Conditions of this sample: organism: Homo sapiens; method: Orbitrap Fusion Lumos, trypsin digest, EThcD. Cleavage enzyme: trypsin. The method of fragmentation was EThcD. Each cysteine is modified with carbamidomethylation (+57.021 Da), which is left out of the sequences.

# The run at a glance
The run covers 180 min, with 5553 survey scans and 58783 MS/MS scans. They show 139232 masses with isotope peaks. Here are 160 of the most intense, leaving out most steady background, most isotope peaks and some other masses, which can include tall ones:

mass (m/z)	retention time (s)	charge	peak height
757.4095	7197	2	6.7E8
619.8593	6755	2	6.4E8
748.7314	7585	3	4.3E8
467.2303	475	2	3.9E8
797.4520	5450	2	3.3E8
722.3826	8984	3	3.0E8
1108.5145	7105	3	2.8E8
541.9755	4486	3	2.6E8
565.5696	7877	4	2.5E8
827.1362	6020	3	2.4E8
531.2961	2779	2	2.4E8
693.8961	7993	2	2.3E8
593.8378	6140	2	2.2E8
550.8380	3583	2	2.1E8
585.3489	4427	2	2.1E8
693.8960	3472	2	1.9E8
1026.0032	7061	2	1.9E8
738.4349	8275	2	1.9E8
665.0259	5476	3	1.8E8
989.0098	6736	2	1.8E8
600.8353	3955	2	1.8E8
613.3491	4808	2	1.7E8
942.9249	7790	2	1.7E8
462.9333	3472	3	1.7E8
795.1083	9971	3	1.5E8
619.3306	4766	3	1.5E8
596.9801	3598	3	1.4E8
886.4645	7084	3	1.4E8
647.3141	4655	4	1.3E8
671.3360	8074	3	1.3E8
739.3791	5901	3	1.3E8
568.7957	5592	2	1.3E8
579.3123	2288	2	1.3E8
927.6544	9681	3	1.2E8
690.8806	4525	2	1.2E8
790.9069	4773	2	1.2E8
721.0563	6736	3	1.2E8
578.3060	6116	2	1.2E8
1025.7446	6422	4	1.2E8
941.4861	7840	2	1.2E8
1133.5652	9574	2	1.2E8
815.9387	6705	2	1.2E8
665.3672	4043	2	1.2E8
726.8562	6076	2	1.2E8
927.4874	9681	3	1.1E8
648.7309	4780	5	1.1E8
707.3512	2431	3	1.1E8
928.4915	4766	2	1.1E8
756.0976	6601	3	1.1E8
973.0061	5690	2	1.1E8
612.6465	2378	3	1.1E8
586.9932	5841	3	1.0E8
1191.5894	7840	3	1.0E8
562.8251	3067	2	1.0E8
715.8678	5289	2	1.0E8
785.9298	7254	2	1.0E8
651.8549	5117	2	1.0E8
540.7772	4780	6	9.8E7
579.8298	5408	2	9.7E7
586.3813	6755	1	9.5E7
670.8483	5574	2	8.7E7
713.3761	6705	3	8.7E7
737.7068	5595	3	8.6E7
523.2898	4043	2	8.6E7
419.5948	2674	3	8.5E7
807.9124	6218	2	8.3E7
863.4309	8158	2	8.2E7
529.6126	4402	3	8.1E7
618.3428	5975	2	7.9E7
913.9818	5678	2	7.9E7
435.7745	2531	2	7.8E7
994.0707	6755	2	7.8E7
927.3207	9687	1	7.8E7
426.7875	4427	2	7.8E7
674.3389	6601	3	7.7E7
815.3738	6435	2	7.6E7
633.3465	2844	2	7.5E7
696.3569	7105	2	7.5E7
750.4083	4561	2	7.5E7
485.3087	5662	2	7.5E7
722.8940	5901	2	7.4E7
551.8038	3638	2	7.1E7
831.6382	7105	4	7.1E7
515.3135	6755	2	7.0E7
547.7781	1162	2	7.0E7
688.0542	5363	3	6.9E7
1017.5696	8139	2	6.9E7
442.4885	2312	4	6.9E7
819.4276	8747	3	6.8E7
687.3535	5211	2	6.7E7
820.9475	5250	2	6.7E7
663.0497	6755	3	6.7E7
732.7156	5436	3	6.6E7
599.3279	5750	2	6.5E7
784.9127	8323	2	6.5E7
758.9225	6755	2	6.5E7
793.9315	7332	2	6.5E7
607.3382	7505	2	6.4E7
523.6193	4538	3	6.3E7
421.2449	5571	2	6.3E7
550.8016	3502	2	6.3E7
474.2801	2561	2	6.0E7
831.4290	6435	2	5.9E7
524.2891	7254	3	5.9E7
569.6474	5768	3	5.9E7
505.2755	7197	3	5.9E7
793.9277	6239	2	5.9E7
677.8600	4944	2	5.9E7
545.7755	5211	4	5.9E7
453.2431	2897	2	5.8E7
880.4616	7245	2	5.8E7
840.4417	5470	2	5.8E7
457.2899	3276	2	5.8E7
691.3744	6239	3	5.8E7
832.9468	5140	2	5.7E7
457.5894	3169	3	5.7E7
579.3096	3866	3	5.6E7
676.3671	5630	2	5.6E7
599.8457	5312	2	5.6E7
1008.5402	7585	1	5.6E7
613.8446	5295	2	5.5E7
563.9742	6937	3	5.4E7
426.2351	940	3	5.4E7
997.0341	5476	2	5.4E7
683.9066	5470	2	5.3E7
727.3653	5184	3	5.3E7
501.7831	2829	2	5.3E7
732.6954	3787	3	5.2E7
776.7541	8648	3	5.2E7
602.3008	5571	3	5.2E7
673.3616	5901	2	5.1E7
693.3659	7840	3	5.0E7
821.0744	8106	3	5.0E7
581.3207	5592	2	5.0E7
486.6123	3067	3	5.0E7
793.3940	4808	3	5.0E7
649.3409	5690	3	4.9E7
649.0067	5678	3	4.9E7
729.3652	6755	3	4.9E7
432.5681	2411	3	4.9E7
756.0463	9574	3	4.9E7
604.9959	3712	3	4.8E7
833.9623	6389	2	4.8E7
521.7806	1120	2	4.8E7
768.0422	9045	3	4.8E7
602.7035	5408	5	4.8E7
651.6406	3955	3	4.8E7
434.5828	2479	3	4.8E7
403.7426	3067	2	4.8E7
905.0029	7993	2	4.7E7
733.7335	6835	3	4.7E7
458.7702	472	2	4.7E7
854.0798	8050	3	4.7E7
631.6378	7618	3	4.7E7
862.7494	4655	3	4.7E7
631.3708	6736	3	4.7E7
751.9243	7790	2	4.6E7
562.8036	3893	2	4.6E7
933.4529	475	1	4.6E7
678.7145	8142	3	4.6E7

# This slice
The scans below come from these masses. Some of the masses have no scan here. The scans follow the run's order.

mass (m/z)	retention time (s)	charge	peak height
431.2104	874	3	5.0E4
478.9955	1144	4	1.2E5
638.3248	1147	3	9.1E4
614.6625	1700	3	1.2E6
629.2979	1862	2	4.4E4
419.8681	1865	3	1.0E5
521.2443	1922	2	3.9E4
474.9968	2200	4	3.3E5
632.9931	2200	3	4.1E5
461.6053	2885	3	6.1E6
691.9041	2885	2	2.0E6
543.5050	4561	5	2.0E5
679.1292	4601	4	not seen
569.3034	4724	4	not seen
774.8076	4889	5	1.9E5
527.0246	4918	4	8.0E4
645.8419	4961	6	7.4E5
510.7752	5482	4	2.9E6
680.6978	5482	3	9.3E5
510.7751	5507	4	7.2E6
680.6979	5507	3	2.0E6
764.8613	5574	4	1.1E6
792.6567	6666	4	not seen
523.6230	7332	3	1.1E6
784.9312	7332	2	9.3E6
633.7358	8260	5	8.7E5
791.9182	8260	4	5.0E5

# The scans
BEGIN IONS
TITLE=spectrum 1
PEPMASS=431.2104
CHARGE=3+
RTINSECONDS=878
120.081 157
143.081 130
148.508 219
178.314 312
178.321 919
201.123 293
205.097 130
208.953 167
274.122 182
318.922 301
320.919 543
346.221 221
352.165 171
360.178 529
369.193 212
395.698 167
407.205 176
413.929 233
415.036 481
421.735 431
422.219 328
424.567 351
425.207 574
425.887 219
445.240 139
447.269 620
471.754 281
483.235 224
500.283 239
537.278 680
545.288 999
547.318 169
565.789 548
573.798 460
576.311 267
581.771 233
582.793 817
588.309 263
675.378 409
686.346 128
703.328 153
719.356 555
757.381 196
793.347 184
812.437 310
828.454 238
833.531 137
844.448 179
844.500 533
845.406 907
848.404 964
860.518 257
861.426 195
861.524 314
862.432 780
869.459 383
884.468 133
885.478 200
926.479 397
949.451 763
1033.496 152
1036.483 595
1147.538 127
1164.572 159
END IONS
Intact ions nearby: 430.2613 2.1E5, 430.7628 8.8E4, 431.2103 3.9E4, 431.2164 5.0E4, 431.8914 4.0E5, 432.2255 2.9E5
Suggested sequence: QEPKDAAEFEK - 0.90
Identified fragments: 120.081 [F immonium], 407.205 [z3], 425.207 [precursor-H2O+++], 500.283 [c4], 581.771 [c10++], 686.346 [c6], 757.381 [c7], 793.347 [z7], 1033.496 [c9], 1147.538 [z10]

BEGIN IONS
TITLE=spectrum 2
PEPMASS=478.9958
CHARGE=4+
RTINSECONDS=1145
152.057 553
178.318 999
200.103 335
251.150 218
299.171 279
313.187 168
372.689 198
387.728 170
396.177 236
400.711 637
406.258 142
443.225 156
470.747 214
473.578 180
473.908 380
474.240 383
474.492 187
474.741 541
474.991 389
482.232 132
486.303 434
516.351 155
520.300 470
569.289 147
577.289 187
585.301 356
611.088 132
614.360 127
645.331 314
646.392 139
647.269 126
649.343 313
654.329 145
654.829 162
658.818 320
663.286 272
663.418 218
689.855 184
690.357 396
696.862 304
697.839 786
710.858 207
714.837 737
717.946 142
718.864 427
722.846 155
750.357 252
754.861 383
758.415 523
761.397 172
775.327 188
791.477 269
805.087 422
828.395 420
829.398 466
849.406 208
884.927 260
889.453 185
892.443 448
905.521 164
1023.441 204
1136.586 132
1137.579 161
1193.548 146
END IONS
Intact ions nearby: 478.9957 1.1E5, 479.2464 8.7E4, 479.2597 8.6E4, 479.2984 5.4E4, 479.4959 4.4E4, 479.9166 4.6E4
Suggested sequence: KATPAQM(+15.99)QTFQENFKK - 0.99
Identified fragments: 200.103 [internal-AQ], 299.171 [b6++], 372.689 [b7++], 406.258 [z3], 470.747 [y7++], 474.492 [precursor-H2O++++], 474.741 [precursor-NH3++++], 474.991 [precursor-NH3++++ 13C], 482.232 [y11+++], 486.303 [c5], 520.300 [z4], 569.289 [c10++], 577.289 [z9++], 585.301 [y9++], 614.360 [c6], 649.343 [z5], 658.818 [y10++], 697.839 [c12++], 714.837 [z11++], 722.846 [y11++], 750.357 [z12++], 754.861 [c13++], 761.397 [c7], 828.395 [c14++], 849.406 [z14++], 884.927 [z15++], 889.453 [c8], 892.443 [c15++], 1137.579 [c10]

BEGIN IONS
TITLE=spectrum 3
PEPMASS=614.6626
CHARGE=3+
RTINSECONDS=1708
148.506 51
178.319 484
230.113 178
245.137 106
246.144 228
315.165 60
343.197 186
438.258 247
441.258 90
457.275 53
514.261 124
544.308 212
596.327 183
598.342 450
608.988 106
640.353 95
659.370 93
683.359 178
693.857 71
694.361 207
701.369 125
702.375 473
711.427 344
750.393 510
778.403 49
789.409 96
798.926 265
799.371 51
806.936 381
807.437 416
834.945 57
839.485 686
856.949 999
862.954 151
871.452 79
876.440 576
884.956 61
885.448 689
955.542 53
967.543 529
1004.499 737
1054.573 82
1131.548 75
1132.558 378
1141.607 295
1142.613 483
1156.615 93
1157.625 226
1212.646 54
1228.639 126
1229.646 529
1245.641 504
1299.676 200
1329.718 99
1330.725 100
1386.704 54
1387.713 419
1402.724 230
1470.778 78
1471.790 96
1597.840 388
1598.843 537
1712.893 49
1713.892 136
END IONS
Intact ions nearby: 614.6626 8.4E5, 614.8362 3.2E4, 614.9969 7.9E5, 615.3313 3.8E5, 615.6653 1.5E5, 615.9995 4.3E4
Suggested sequence: TQLPSASSSQQLKPQNK - 0.99
Identified fragments: 230.113 [b2], 245.137 [z2], 246.144 [z2+H], 343.197 [b3], 457.275 [c4], 544.308 [c5], 598.342 [z5], 608.988 [precursor-NH3+++], 693.857 [z13++], 701.369 [c7-H], 702.375 [c7], 711.427 [z6], 750.393 [y14++], 789.409 [c8], 798.926 [z15++], 806.936 [y15++], 807.437 [y15++ 13C], 839.485 [z7], 856.949 [c16++], 862.954 [z16++], 876.440 [c9], 967.543 [z8], 1004.499 [c10], 1054.573 [z9], 1131.548 [c11-H], 1132.558 [c11], 1141.607 [z10], 1142.613 [z10+H], 1157.625 [y10], 1229.646 [z11+H], 1245.641 [c12], 1299.676 [z12], 1386.704 [z13], 1387.713 [z13+H], 1402.724 [y13], 1470.778 [c14], 1471.790 [c14 13C], 1597.840 [c15-H], 1598.843 [c15], 1712.893 [c16]

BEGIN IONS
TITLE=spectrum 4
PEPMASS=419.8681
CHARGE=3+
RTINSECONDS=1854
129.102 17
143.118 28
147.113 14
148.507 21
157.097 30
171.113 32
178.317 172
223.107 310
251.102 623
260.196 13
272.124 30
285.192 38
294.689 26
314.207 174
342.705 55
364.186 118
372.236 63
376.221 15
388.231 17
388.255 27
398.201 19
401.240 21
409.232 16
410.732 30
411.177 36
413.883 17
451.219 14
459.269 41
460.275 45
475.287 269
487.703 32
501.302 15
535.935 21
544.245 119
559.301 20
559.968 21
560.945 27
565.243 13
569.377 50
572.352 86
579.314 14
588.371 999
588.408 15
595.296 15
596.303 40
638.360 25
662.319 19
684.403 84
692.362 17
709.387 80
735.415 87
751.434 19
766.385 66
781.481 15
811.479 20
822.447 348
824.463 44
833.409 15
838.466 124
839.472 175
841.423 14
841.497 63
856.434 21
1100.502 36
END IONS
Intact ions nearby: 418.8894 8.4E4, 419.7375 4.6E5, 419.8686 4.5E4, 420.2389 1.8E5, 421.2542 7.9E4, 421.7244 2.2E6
Suggested sequence: GLLAEHMSDER - 0.90
Identified fragments: 143.118 [a2], 171.113 [b2], 487.703 [y8++], 501.302 [c5], 544.245 [y9++], 638.360 [c6], 856.434 [c8], 1100.502 [c10]
Another precursor seems to contribute: SYISQLK [z=2] - 147.113 [y1], 251.102 [b2], 260.196 [y2], 364.186 [b3], 388.255 [y3], 451.219 [b4], 475.287 [y4], 588.371 [y5], 692.362 [b6], 751.434 [y6]

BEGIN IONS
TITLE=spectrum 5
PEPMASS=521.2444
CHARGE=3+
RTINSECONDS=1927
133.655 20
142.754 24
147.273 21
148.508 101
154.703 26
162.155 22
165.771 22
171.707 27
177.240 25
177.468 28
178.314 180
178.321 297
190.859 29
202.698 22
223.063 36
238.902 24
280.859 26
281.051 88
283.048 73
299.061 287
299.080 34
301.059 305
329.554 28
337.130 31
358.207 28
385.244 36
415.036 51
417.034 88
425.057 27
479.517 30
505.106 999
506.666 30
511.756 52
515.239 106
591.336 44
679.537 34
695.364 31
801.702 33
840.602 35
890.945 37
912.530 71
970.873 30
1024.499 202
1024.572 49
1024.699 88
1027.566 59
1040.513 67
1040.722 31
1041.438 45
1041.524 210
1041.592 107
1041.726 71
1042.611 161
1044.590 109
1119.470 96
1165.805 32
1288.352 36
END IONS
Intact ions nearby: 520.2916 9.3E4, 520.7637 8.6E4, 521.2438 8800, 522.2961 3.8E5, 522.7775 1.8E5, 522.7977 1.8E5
Suggested sequence: no peptide assigned

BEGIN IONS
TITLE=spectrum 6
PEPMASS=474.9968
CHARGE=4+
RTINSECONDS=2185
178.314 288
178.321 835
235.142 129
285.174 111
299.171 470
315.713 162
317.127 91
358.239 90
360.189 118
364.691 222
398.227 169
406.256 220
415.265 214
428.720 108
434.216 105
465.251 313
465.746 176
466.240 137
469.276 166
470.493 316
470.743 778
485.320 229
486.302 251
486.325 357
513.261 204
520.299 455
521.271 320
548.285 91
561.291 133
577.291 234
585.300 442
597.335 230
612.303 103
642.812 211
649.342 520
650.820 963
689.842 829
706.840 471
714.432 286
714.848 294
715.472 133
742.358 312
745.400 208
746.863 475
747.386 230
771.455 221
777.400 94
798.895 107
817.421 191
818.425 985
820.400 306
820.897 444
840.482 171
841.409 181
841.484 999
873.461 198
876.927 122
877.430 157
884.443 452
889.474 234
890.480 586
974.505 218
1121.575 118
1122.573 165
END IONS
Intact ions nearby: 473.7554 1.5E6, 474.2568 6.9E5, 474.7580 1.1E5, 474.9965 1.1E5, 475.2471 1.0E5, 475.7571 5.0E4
Relative to scan 2, this peptide measures about 16.00 Da lighter. Recurring here: scan 2's b6++, c5, y7++, y9++, z3, z4, z5 and z9++. Shifted by that mass, divided by the ion's charge: scan 2's b7++ to 364.691, c7 to 745.400, c8 to 873.461, c10 to 1121.575, c10++ to 561.291.
Suggested sequence: KATPAQMQTFQENFKK - 0.99
Identified fragments: 235.142 [b5++], 299.171 [b6++], 364.691 [b7++], 406.256 [z3], 415.265 [c4], 428.720 [b8++], 434.216 [y10+++], 469.276 [b5], 470.493 [precursor-H2O++++], 470.743 [y7++], 486.302 [c5], 513.261 [z8++], 520.299 [z4], 521.271 [y8++], 561.291 [c10++], 577.291 [z9++], 585.300 [y9++], 597.335 [b6], 642.812 [z10++], 649.342 [z5], 650.820 [y10++], 689.842 [c12++], 706.840 [z11++], 714.848 [y11++], 742.358 [z12++], 745.400 [c7], 746.863 [c13++], 777.400 [z6], 798.895 [y13++], 820.400 [c14++], 820.897 [c14++ 13C], 841.409 [z14++], 873.461 [c8], 876.927 [z15++], 877.430 [z15++ 13C], 884.443 [c15++], 974.505 [c9], 1121.575 [c10]

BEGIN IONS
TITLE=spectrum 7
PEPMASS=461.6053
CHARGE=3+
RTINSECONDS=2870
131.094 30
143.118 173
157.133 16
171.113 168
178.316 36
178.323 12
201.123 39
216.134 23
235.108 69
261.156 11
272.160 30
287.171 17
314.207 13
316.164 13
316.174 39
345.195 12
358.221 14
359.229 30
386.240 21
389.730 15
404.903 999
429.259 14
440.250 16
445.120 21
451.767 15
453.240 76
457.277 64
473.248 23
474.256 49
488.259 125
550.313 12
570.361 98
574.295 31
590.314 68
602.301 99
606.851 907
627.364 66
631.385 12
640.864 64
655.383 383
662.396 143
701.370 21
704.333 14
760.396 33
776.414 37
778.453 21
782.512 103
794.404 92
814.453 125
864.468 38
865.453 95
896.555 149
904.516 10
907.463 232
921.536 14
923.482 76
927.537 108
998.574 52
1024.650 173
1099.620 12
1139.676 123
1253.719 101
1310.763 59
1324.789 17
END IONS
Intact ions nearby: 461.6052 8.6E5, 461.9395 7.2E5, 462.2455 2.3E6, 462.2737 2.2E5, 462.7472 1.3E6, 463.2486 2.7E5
Suggested sequence: GIPTALIVNKDNK - 0.99
Identified fragments: 131.094 [z1], 143.118 [a2], 171.113 [b2], 261.156 [y2], 386.240 [c4], 404.903 [y11+++], 440.250 [b5], 457.277 [c5], 488.259 [z4], 550.313 [z10++], 570.361 [c6], 602.301 [z5], 606.851 [y11++], 627.364 [c12++], 655.383 [z12++], 701.370 [z6], 782.512 [c8], 814.453 [z7], 896.555 [c9], 927.537 [z8], 998.574 [z9], 1024.650 [c10], 1099.620 [z10], 1139.676 [c11], 1253.719 [c12], 1310.763 [z12+H]

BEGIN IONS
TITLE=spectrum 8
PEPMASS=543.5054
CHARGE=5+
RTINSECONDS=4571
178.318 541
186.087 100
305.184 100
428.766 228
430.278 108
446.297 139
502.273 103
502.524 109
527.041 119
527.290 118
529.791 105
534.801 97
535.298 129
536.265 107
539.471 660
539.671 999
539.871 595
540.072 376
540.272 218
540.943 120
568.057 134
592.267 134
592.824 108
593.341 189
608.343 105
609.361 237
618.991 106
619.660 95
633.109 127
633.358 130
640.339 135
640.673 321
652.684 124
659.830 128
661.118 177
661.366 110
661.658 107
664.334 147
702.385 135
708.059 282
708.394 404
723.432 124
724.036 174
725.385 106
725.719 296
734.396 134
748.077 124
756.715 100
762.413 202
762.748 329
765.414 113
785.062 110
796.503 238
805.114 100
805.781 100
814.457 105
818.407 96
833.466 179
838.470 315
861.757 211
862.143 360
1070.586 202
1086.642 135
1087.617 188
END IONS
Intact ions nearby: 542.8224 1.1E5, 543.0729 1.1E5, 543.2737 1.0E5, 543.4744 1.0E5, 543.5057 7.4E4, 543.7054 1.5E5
Suggested sequence: GQVLVKPGSVKPHTTFEAEVYVLSK - 0.90
Identified fragments: 186.087 [b2], 305.184 [y5++], 430.278 [z4], 446.297 [y4], 540.943 [y14+++], 593.341 [z5], 608.343 [c17+++], 609.361 [y5], 640.339 [z17+++], 702.385 [b20+++], 708.059 [c20+++], 708.394 [c20+++ 13C], 723.432 [c14++], 734.396 [z20+++], 762.413 [c21+++], 762.748 [c21+++ 13C], 796.503 [c8], 805.114 [z22+++], 862.143 [c24+++]

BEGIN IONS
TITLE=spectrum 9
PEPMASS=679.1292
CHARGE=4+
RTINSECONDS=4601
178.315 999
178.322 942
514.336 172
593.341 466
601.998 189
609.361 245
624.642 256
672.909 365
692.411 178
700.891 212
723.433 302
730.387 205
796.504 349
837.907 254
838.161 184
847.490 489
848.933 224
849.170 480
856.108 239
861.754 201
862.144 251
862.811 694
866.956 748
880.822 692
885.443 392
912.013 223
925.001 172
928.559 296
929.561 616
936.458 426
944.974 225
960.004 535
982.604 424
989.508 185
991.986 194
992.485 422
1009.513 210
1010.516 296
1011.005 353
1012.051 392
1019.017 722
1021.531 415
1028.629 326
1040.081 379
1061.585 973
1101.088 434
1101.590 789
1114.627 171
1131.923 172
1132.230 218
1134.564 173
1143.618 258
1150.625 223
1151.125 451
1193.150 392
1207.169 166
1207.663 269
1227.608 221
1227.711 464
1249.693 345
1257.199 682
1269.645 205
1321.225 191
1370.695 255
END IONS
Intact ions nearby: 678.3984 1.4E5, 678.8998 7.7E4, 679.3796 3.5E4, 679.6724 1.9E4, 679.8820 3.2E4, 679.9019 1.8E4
Same neutral mass as scan 8, at another charge. Shared peaks include that scan's c8, c14++, c24+++, y5 and z5.
Suggested sequence: GQVLVKPGSVKPHTTFEAEVYVLSK - 0.99
Identified fragments: 514.336 [c5], 593.341 [z5], 609.361 [y5], 672.909 [c13++], 692.411 [z6], 723.433 [c14++], 796.504 [c8], 847.490 [c16++], 862.144 [c24+++], 866.956 [z15++], 880.822 [z24+++], 912.013 [c17++], 960.004 [z17++], 982.604 [c10], 1012.051 [c19++], 1021.531 [z9], 1061.585 [c20++], 1101.088 [z20++], 1101.590 [z20++ 13C], 1150.625 [z21++], 1151.125 [z21++ 13C], 1207.169 [z22++], 1207.663 [z22++ 13C], 1269.645 [z11], 1370.695 [z12]

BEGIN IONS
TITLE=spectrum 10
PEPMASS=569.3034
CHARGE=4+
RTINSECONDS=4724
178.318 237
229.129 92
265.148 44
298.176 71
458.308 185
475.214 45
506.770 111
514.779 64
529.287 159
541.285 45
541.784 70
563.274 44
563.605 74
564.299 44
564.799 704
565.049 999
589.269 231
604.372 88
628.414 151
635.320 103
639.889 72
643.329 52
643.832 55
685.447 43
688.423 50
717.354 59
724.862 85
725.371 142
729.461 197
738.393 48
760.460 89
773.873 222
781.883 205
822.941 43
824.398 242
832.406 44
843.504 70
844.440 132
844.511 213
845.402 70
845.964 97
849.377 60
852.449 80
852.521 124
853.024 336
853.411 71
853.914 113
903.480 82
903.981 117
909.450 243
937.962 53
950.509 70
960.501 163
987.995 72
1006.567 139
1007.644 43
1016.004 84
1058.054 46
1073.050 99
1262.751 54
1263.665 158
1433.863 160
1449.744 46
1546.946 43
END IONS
Suggested sequence: KVGVGLGTNYEQWLKDNQPK - 0.99
Identified fragments: 458.308 [c5], 506.770 [z8++], 514.779 [y8++], 564.799 [precursor-H2O++++], 565.049 [precursor-NH3++++], 628.414 [c7], 635.320 [z10++], 643.329 [y10++], 643.832 [y10++ 13C], 724.862 [y11++], 725.371 [c13++], 729.461 [c8], 773.873 [z12++], 781.883 [y12++], 824.398 [z13++], 832.406 [y13++], 843.504 [c9], 845.964 [c15++], 903.480 [c16++], 903.981 [c16++ 13C], 909.450 [z15++], 937.962 [z16++], 960.501 [c17++], 1006.567 [c10], 1073.050 [c19++], 1263.665 [c12], 1449.744 [c13]

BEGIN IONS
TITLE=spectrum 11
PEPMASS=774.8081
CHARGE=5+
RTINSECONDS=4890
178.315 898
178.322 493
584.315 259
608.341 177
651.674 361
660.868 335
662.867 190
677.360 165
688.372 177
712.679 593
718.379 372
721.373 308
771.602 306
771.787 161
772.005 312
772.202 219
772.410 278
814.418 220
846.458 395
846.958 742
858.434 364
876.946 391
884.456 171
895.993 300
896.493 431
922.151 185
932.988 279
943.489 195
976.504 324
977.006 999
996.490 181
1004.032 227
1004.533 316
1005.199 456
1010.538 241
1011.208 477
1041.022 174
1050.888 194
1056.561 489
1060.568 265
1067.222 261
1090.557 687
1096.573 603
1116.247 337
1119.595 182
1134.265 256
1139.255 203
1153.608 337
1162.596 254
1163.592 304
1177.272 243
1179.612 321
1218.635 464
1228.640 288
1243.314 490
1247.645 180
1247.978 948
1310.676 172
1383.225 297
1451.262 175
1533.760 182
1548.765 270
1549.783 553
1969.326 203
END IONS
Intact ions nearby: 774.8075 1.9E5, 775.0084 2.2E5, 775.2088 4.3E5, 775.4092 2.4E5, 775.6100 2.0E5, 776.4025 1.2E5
Suggested sequence: QVPNAGHHHLLVDQKVESLNANEAIPATPTSIHFGK - 0.99
Identified fragments: 584.315 [c6], 660.868 [c12++], 688.372 [y6], 718.379 [c13++], 721.373 [c7], 846.458 [c15++], 846.958 [c15++ 13C], 858.434 [c8], 884.456 [y17++], 895.993 [c16++], 896.493 [c16++ 13C], 932.988 [z18++], 943.489 [b17-NH3++], 976.504 [z19++], 1004.032 [c18++], 1004.533 [c18++ 13C], 1005.199 [z28+++], 1010.538 [y28+++], 1041.022 [z20++], 1050.888 [z29+++], 1060.568 [c19++], 1067.222 [c30+++], 1090.557 [z21++], 1096.573 [z30+++], 1139.255 [z32+++], 1153.608 [y22-H2O++], 1177.272 [z33+++], 1179.612 [c33+++], 1218.635 [z23++], 1228.640 [c34+++], 1247.645 [c35+++], 1247.978 [y35+++]

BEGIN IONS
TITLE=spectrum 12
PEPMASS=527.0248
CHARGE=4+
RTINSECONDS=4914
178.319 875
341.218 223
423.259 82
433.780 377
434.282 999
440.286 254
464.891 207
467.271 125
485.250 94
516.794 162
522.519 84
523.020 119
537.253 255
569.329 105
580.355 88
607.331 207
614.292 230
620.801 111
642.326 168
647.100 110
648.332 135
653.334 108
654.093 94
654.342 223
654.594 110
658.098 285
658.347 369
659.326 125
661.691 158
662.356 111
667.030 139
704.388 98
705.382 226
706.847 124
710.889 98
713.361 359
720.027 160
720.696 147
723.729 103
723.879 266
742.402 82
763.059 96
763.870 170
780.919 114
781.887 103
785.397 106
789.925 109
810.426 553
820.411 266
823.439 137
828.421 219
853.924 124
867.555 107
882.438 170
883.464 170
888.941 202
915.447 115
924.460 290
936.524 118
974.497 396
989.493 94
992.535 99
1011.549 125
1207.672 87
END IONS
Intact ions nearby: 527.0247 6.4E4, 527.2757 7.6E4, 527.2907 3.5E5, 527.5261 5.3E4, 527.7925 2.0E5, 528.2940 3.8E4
Suggested sequence: IQAHINELLGTMACHGAIR - 0.50; or IQAHLNELLGTMACHGAIR - 0.50
Identified fragments for the first candidate: 467.271 [c4], 516.794 [b9++], 522.519 [precursor-H2O++++], 537.253 [y10++], 580.355 [c5], 642.326 [z12++], 659.326 [z18+++], 705.382 [c13++], 706.847 [z13++], 763.870 [z14++], 785.397 [c14++], 820.411 [z15++], 823.439 [c7], 828.421 [y15++], 853.924 [c15++], 882.438 [c16++], 888.941 [z16++], 924.460 [z17++], 936.524 [c8], 974.497 [c18++], 1207.672 [c11]
Another precursor seems to contribute: LGGLVEFYR [z=2] - 341.218 [b4], 440.286 [b5], 485.250 [y3], 569.329 [b6], 614.292 [y4], 713.361 [y5], 883.464 [y7]

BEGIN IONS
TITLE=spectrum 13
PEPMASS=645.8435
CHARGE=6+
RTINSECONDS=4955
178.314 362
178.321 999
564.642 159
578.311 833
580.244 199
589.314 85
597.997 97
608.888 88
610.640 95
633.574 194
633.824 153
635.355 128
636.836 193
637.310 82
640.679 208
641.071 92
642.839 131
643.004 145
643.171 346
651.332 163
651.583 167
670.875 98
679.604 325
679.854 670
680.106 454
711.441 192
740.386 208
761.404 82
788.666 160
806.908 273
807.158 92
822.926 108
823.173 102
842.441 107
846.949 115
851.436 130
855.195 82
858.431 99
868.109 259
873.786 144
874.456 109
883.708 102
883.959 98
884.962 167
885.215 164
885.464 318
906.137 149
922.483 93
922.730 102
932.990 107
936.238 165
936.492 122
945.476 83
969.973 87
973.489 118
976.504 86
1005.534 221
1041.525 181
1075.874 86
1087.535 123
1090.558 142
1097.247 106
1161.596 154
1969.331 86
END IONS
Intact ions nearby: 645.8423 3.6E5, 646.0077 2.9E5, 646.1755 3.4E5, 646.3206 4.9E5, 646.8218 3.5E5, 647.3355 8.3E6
The same neutral mass as scan 11, at another charge. Shared peaks include that scan's c8, z18++, z19++ and z21++.
Suggested sequence: QVPNAGHHHLLVDQKVESLNANEAIPATPTSIHFGK - 0.60; or something unlisted - 0.40
Identified fragments: 564.642 [c15+++], 578.311 [y11++], 640.679 [c17+++], 642.839 [precursor-H2O^6], 643.004 [precursor-NH3^6], 643.171 [precursor-NH3^6 13C], 651.332 [z19+++], 858.431 [c8], 868.109 [b24+++], 873.786 [c24+++], 932.990 [z18++], 976.504 [z19++], 1090.558 [z21++]

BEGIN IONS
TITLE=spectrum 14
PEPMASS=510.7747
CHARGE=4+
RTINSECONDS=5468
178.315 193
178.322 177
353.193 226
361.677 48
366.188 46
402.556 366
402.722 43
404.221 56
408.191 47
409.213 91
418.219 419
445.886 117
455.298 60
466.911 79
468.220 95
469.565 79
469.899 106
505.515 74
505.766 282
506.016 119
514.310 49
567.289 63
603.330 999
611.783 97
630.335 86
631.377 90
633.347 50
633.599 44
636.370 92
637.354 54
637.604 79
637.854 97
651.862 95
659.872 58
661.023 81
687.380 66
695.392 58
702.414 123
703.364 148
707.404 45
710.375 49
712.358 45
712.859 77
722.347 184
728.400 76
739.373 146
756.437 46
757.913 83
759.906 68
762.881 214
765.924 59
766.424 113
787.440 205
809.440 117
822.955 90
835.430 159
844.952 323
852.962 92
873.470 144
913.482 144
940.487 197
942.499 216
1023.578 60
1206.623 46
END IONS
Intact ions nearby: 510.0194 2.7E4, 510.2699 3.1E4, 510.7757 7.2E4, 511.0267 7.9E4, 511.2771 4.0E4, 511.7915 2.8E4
Suggested sequence: TPHDVTALPAWQALVQHR - 0.99
Identified fragments: 353.193 [c3], 361.677 [b7++], 402.556 [y10+++], 409.213 [b8-H2O++], 418.219 [b8++], 468.220 [c4], 567.289 [c5], 603.330 [y10++], 636.370 [z5], 651.862 [z11++], 659.872 [y11++], 687.380 [z12++], 695.392 [y12++], 703.364 [c13++], 707.404 [z6], 722.347 [b7], 739.373 [c7], 759.906 [c14++], 787.440 [z14++], 809.440 [c15++], 835.430 [b8], 844.952 [z15++], 852.962 [y15++], 873.470 [c16++], 913.482 [z16++], 1206.623 [c11]

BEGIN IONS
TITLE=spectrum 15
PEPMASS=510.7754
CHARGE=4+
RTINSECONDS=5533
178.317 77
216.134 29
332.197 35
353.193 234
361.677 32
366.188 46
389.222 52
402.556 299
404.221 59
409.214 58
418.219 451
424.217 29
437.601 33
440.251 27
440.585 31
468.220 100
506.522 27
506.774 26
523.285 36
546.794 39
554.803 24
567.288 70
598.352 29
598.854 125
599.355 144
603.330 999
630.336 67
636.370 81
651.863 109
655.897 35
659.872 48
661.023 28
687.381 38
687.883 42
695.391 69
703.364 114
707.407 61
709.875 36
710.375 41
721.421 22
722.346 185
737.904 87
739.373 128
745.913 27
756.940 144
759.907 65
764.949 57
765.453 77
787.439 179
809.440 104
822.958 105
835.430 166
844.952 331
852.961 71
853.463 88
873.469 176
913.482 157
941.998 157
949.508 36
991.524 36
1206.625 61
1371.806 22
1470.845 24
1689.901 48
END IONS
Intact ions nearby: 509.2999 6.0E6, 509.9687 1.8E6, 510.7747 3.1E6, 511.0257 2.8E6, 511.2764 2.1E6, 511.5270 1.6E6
The same precursor as scan 14. The peaks in common include scan 14's y15++, z5, z6, z11++, z12++, z14++, z15++ and z16++.
Suggested sequence: TPHDVTALPAWQALVQHR - 0.99
Identified fragments: 216.134 [c2], 353.193 [c3], 361.677 [b7++], 402.556 [y10+++], 409.214 [b8-H2O++], 418.219 [b8++], 424.217 [z3], 440.251 [y11+++], 440.585 [y11+++ 13C], 468.220 [c4], 506.522 [precursor-NH3++++], 506.774 [precursor-NH3++++ 13C], 523.285 [z4], 546.794 [z9++], 554.803 [y9++], 567.288 [c5], 603.330 [y10++], 636.370 [z5], 651.863 [z11++], 659.872 [y11++], 687.381 [z12++], 687.883 [z12++ 13C], 695.391 [y12++], 703.364 [c13++], 707.407 [z6], 722.346 [b7], 737.904 [z13++], 739.373 [c7], 745.913 [y13++], 759.907 [c14++], 787.439 [z14++], 809.440 [c15++], 835.430 [b8], 844.952 [z15++], 852.961 [y15++], 853.463 [y15++ 13C], 873.469 [c16++], 913.482 [z16++], 941.998 [c17++], 949.508 [c9], 1206.625 [c11], 1689.901 [z15+H]

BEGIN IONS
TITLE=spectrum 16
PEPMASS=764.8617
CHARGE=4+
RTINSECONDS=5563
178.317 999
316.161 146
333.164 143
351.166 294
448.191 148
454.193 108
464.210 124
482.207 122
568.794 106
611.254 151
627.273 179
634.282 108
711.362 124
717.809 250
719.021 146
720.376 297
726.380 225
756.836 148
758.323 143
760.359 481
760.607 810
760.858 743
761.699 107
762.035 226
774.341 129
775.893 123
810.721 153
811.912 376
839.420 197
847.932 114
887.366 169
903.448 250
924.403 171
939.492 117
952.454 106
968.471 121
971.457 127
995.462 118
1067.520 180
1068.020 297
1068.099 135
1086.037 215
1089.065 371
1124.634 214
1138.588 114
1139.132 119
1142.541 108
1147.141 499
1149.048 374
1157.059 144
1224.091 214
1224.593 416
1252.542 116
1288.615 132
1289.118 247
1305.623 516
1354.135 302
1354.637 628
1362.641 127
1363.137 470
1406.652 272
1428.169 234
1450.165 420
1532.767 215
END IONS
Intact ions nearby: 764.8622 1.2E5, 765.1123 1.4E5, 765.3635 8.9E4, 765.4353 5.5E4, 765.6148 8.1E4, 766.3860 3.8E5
Suggested sequence: EGFMAAHYQAEQAGQKPPVIEFYDSSR - 0.99
Identified fragments: 333.164 [z3], 351.166 [c3], 448.191 [z4], 454.193 [b8++], 464.210 [y4], 482.207 [c4], 611.254 [z5], 627.273 [y5], 711.362 [z12++], 717.809 [b13++], 758.323 [z6], 760.359 [precursor-H2O++++], 760.607 [precursor-NH3++++], 760.858 [precursor-NH3++++ 13C], 761.699 [b21+++], 762.035 [b21+++ 13C], 774.341 [y6], 810.721 [b22+++], 811.912 [y14++], 839.420 [z15++], 887.366 [z7], 903.448 [z16++], 924.403 [c8], 971.457 [b18++], 1067.520 [z19++], 1068.020 [z19++ 13C], 1086.037 [c20++], 1149.048 [z20++], 1157.059 [y20++], 1224.091 [c22++], 1224.593 [c22++ 13C], 1252.542 [c11], 1288.615 [z23++], 1289.118 [z23++ 13C], 1305.623 [c23++], 1354.135 [z24++], 1354.637 [b24++], 1363.137 [c24++], 1406.652 [c25++], 1450.165 [c26++]

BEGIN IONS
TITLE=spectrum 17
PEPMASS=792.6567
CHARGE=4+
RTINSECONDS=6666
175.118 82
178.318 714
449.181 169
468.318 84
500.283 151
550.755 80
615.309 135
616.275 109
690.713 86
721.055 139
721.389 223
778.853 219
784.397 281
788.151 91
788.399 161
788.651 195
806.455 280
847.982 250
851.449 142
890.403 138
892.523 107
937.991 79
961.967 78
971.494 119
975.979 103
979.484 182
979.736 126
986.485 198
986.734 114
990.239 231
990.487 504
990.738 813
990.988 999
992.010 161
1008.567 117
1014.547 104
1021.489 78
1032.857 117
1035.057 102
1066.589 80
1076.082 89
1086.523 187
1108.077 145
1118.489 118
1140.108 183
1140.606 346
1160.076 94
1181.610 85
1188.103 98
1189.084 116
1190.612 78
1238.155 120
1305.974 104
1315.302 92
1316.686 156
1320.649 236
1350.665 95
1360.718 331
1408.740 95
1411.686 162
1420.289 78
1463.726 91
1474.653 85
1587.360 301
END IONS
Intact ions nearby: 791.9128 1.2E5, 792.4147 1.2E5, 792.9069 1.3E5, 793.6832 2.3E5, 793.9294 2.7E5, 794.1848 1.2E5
Suggested sequence: AACEAIEQQVNDQVGSAQGVDLSALKQPLK - 0.90
Identified fragments: 449.181 [c4], 616.275 [b6], 788.151 [precursor-H2O++++], 788.399 [precursor-NH3++++], 788.651 [precursor-NH3++++ 13C], 806.455 [y16++], 847.982 [z17++], 851.449 [y24+++], 890.403 [c8], 1032.857 [y29+++], 1076.082 [z21++], 1140.108 [z22++], 1140.606 [z22++ 13C], 1350.665 [c26++], 1360.718 [z26++], 1474.653 [c13]

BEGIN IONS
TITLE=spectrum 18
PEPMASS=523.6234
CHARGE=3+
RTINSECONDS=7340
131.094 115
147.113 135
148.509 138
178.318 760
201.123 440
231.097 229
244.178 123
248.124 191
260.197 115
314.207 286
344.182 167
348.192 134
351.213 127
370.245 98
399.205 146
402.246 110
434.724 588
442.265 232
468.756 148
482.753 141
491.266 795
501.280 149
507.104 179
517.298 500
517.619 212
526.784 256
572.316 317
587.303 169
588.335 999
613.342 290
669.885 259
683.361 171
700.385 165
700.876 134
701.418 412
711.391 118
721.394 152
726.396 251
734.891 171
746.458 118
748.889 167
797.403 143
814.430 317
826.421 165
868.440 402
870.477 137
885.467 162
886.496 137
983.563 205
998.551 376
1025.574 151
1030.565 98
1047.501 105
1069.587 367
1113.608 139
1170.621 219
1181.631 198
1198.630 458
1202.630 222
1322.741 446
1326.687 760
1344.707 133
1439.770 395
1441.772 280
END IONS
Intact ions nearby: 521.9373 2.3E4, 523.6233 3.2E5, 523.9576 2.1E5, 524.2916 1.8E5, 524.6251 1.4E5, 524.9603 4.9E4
Suggested sequence: TEIPELNALAEQLK - 0.99
Identified fragments: 131.094 [z1], 147.113 [y1], 231.097 [b2], 244.178 [z2], 248.124 [c2], 260.197 [y2], 344.182 [b3], 351.213 [y6++], 370.245 [y3-H2O], 501.280 [z4], 517.298 [y4], 517.619 [precursor-H2O+++], 572.316 [z5], 587.303 [c5], 588.335 [y5], 613.342 [y11++], 669.885 [y12++], 683.361 [b6], 700.385 [c6], 701.418 [y6], 726.396 [z13++], 797.403 [b7], 814.430 [c7], 868.440 [b8], 870.477 [z8], 885.467 [c8], 886.496 [y8], 983.563 [z9], 998.551 [c9], 1069.587 [c10], 1113.608 [z10+H], 1198.630 [c11], 1322.741 [z12], 1326.687 [c12], 1439.770 [c13]

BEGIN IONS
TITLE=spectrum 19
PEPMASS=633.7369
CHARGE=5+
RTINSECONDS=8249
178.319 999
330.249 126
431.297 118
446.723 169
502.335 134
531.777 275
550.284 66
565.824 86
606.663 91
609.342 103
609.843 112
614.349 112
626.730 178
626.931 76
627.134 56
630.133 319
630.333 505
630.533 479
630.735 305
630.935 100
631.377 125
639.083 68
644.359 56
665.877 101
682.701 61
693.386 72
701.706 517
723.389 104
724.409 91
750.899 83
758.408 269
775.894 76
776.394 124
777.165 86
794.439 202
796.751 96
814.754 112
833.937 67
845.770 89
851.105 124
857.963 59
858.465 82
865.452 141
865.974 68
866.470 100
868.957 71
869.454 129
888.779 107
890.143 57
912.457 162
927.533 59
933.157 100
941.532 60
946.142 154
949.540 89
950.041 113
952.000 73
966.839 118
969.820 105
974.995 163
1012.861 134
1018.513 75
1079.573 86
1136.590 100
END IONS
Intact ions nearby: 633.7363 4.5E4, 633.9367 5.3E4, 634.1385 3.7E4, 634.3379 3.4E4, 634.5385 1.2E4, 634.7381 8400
Suggested sequence: KIATAEYDGLGDISTLADPSVVAHLIETHK - 0.99
Identified fragments: 330.249 [c3], 431.297 [c4], 446.723 [b8++], 502.335 [c5], 531.777 [b10++], 565.824 [z10++], 606.663 [y17+++], 609.342 [z11++], 609.843 [z11++ 13C], 614.349 [b6], 630.133 [precursor-H2O^5], 630.333 [precursor-NH3^5], 630.533 [precursor-NH3^5 13C], 630.735 [precursor-NH3^5 13C2], 630.935 [precursor-NH3^5 13C3], 631.377 [c6], 644.359 [y18+++], 665.877 [y12++], 682.701 [y19+++], 701.706 [y20+++], 723.389 [y13++], 724.409 [z6], 750.899 [z14++], 758.408 [y22+++], 794.439 [c7], 796.751 [y23+++], 814.754 [c24+++], 845.770 [z24+++], 851.105 [y24+++], 857.963 [z16++], 858.465 [z16++ 13C], 865.974 [y16++], 866.470 [y16++ 13C], 868.957 [c17++], 869.454 [c17++ 13C], 888.779 [z25+++], 890.143 [c26+++], 912.457 [z26+++], 933.157 [c27+++], 946.142 [z27+++], 966.839 [c28+++], 969.820 [z28+++], 974.995 [c19++], 1012.861 [y29+++], 1018.513 [c20++], 1079.573 [c10], 1136.590 [c11]

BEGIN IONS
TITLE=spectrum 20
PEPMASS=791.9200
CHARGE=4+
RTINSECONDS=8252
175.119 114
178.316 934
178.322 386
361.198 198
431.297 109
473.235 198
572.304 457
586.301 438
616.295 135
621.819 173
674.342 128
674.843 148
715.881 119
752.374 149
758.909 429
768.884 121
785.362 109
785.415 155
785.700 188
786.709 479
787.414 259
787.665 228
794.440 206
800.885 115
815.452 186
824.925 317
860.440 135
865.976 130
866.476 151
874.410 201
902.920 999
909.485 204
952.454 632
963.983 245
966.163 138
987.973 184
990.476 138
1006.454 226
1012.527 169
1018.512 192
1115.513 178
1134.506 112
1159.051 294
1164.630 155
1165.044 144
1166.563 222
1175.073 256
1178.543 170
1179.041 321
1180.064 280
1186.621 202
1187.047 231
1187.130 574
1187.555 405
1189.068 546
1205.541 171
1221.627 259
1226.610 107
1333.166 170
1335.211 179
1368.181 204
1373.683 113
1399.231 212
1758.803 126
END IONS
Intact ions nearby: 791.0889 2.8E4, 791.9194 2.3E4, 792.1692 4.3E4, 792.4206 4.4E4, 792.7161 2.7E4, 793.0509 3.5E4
The same neutral mass as scan 19, at another charge and at about the same time. Recurring here: scan 19's c4, c7, c20++ and y16++.
Suggested sequence: KIATAEYDGLGDISTLADPSVVAHLIETHK - 0.90
Identified fragments: 431.297 [c4], 674.342 [b13++], 674.843 [b13++ 13C], 758.909 [y14++], 787.414 [precursor-H2O++++], 787.665 [precursor-NH3++++], 794.440 [c7], 815.452 [y15++], 824.925 [b16++], 860.440 [b17++], 865.976 [y16++], 866.476 [y16++ 13C], 1012.527 [c29+++], 1018.512 [c20++], 1186.621 [z23++], 1221.627 [c24++], 1368.181 [z26++], 1399.231 [c27++]

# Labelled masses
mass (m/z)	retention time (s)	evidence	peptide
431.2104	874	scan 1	QEPKDAAEFEK
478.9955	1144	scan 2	KATPAQM(+15.99)QTFQENFKK
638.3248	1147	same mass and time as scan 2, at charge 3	KATPAQM(+15.99)QTFQENFKK
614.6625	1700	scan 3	TQLPSASSSQQLKPQNK
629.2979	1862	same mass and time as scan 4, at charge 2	GLLAEHMSDER
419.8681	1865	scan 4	GLLAEHMSDER
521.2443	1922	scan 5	not assigned
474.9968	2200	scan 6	KATPAQMQTFQENFKK
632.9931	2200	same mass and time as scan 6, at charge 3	KATPAQMQTFQENFKK
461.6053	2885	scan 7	GIPTALIVNKDNK
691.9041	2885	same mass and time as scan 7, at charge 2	GIPTALIVNKDNK
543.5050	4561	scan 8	GQVLVKPGSVKPHTTFEAEVYVLSK
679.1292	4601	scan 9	GQVLVKPGSVKPHTTFEAEVYVLSK
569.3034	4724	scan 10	KVGVGLGTNYEQWLKDNQPK
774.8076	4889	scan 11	QVPNAGHHHLLVDQKVESLNANEAIPATPTSIHFGK
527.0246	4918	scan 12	IQAHINELLGTMACHGAIR (I or L uncertain)
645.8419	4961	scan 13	QVPNAGHHHLLVDQKVESLNANEAIPATPTSIHFGK (uncertain)
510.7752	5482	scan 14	TPHDVTALPAWQALVQHR
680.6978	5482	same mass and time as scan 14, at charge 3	TPHDVTALPAWQALVQHR
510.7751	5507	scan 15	TPHDVTALPAWQALVQHR
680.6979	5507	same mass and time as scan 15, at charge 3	TPHDVTALPAWQALVQHR
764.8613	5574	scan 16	EGFMAAHYQAEQAGQKPPVIEFYDSSR
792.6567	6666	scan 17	AACEAIEQQVNDQVGSAQGVDLSALKQPLK
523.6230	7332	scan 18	TEIPELNALAEQLK
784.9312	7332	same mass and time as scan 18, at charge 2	TEIPELNALAEQLK
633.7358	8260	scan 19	KIATAEYDGLGDISTLADPSVVAHLIETHK
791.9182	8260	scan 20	KIATAEYDGLGDISTLADPSVVAHLIETHK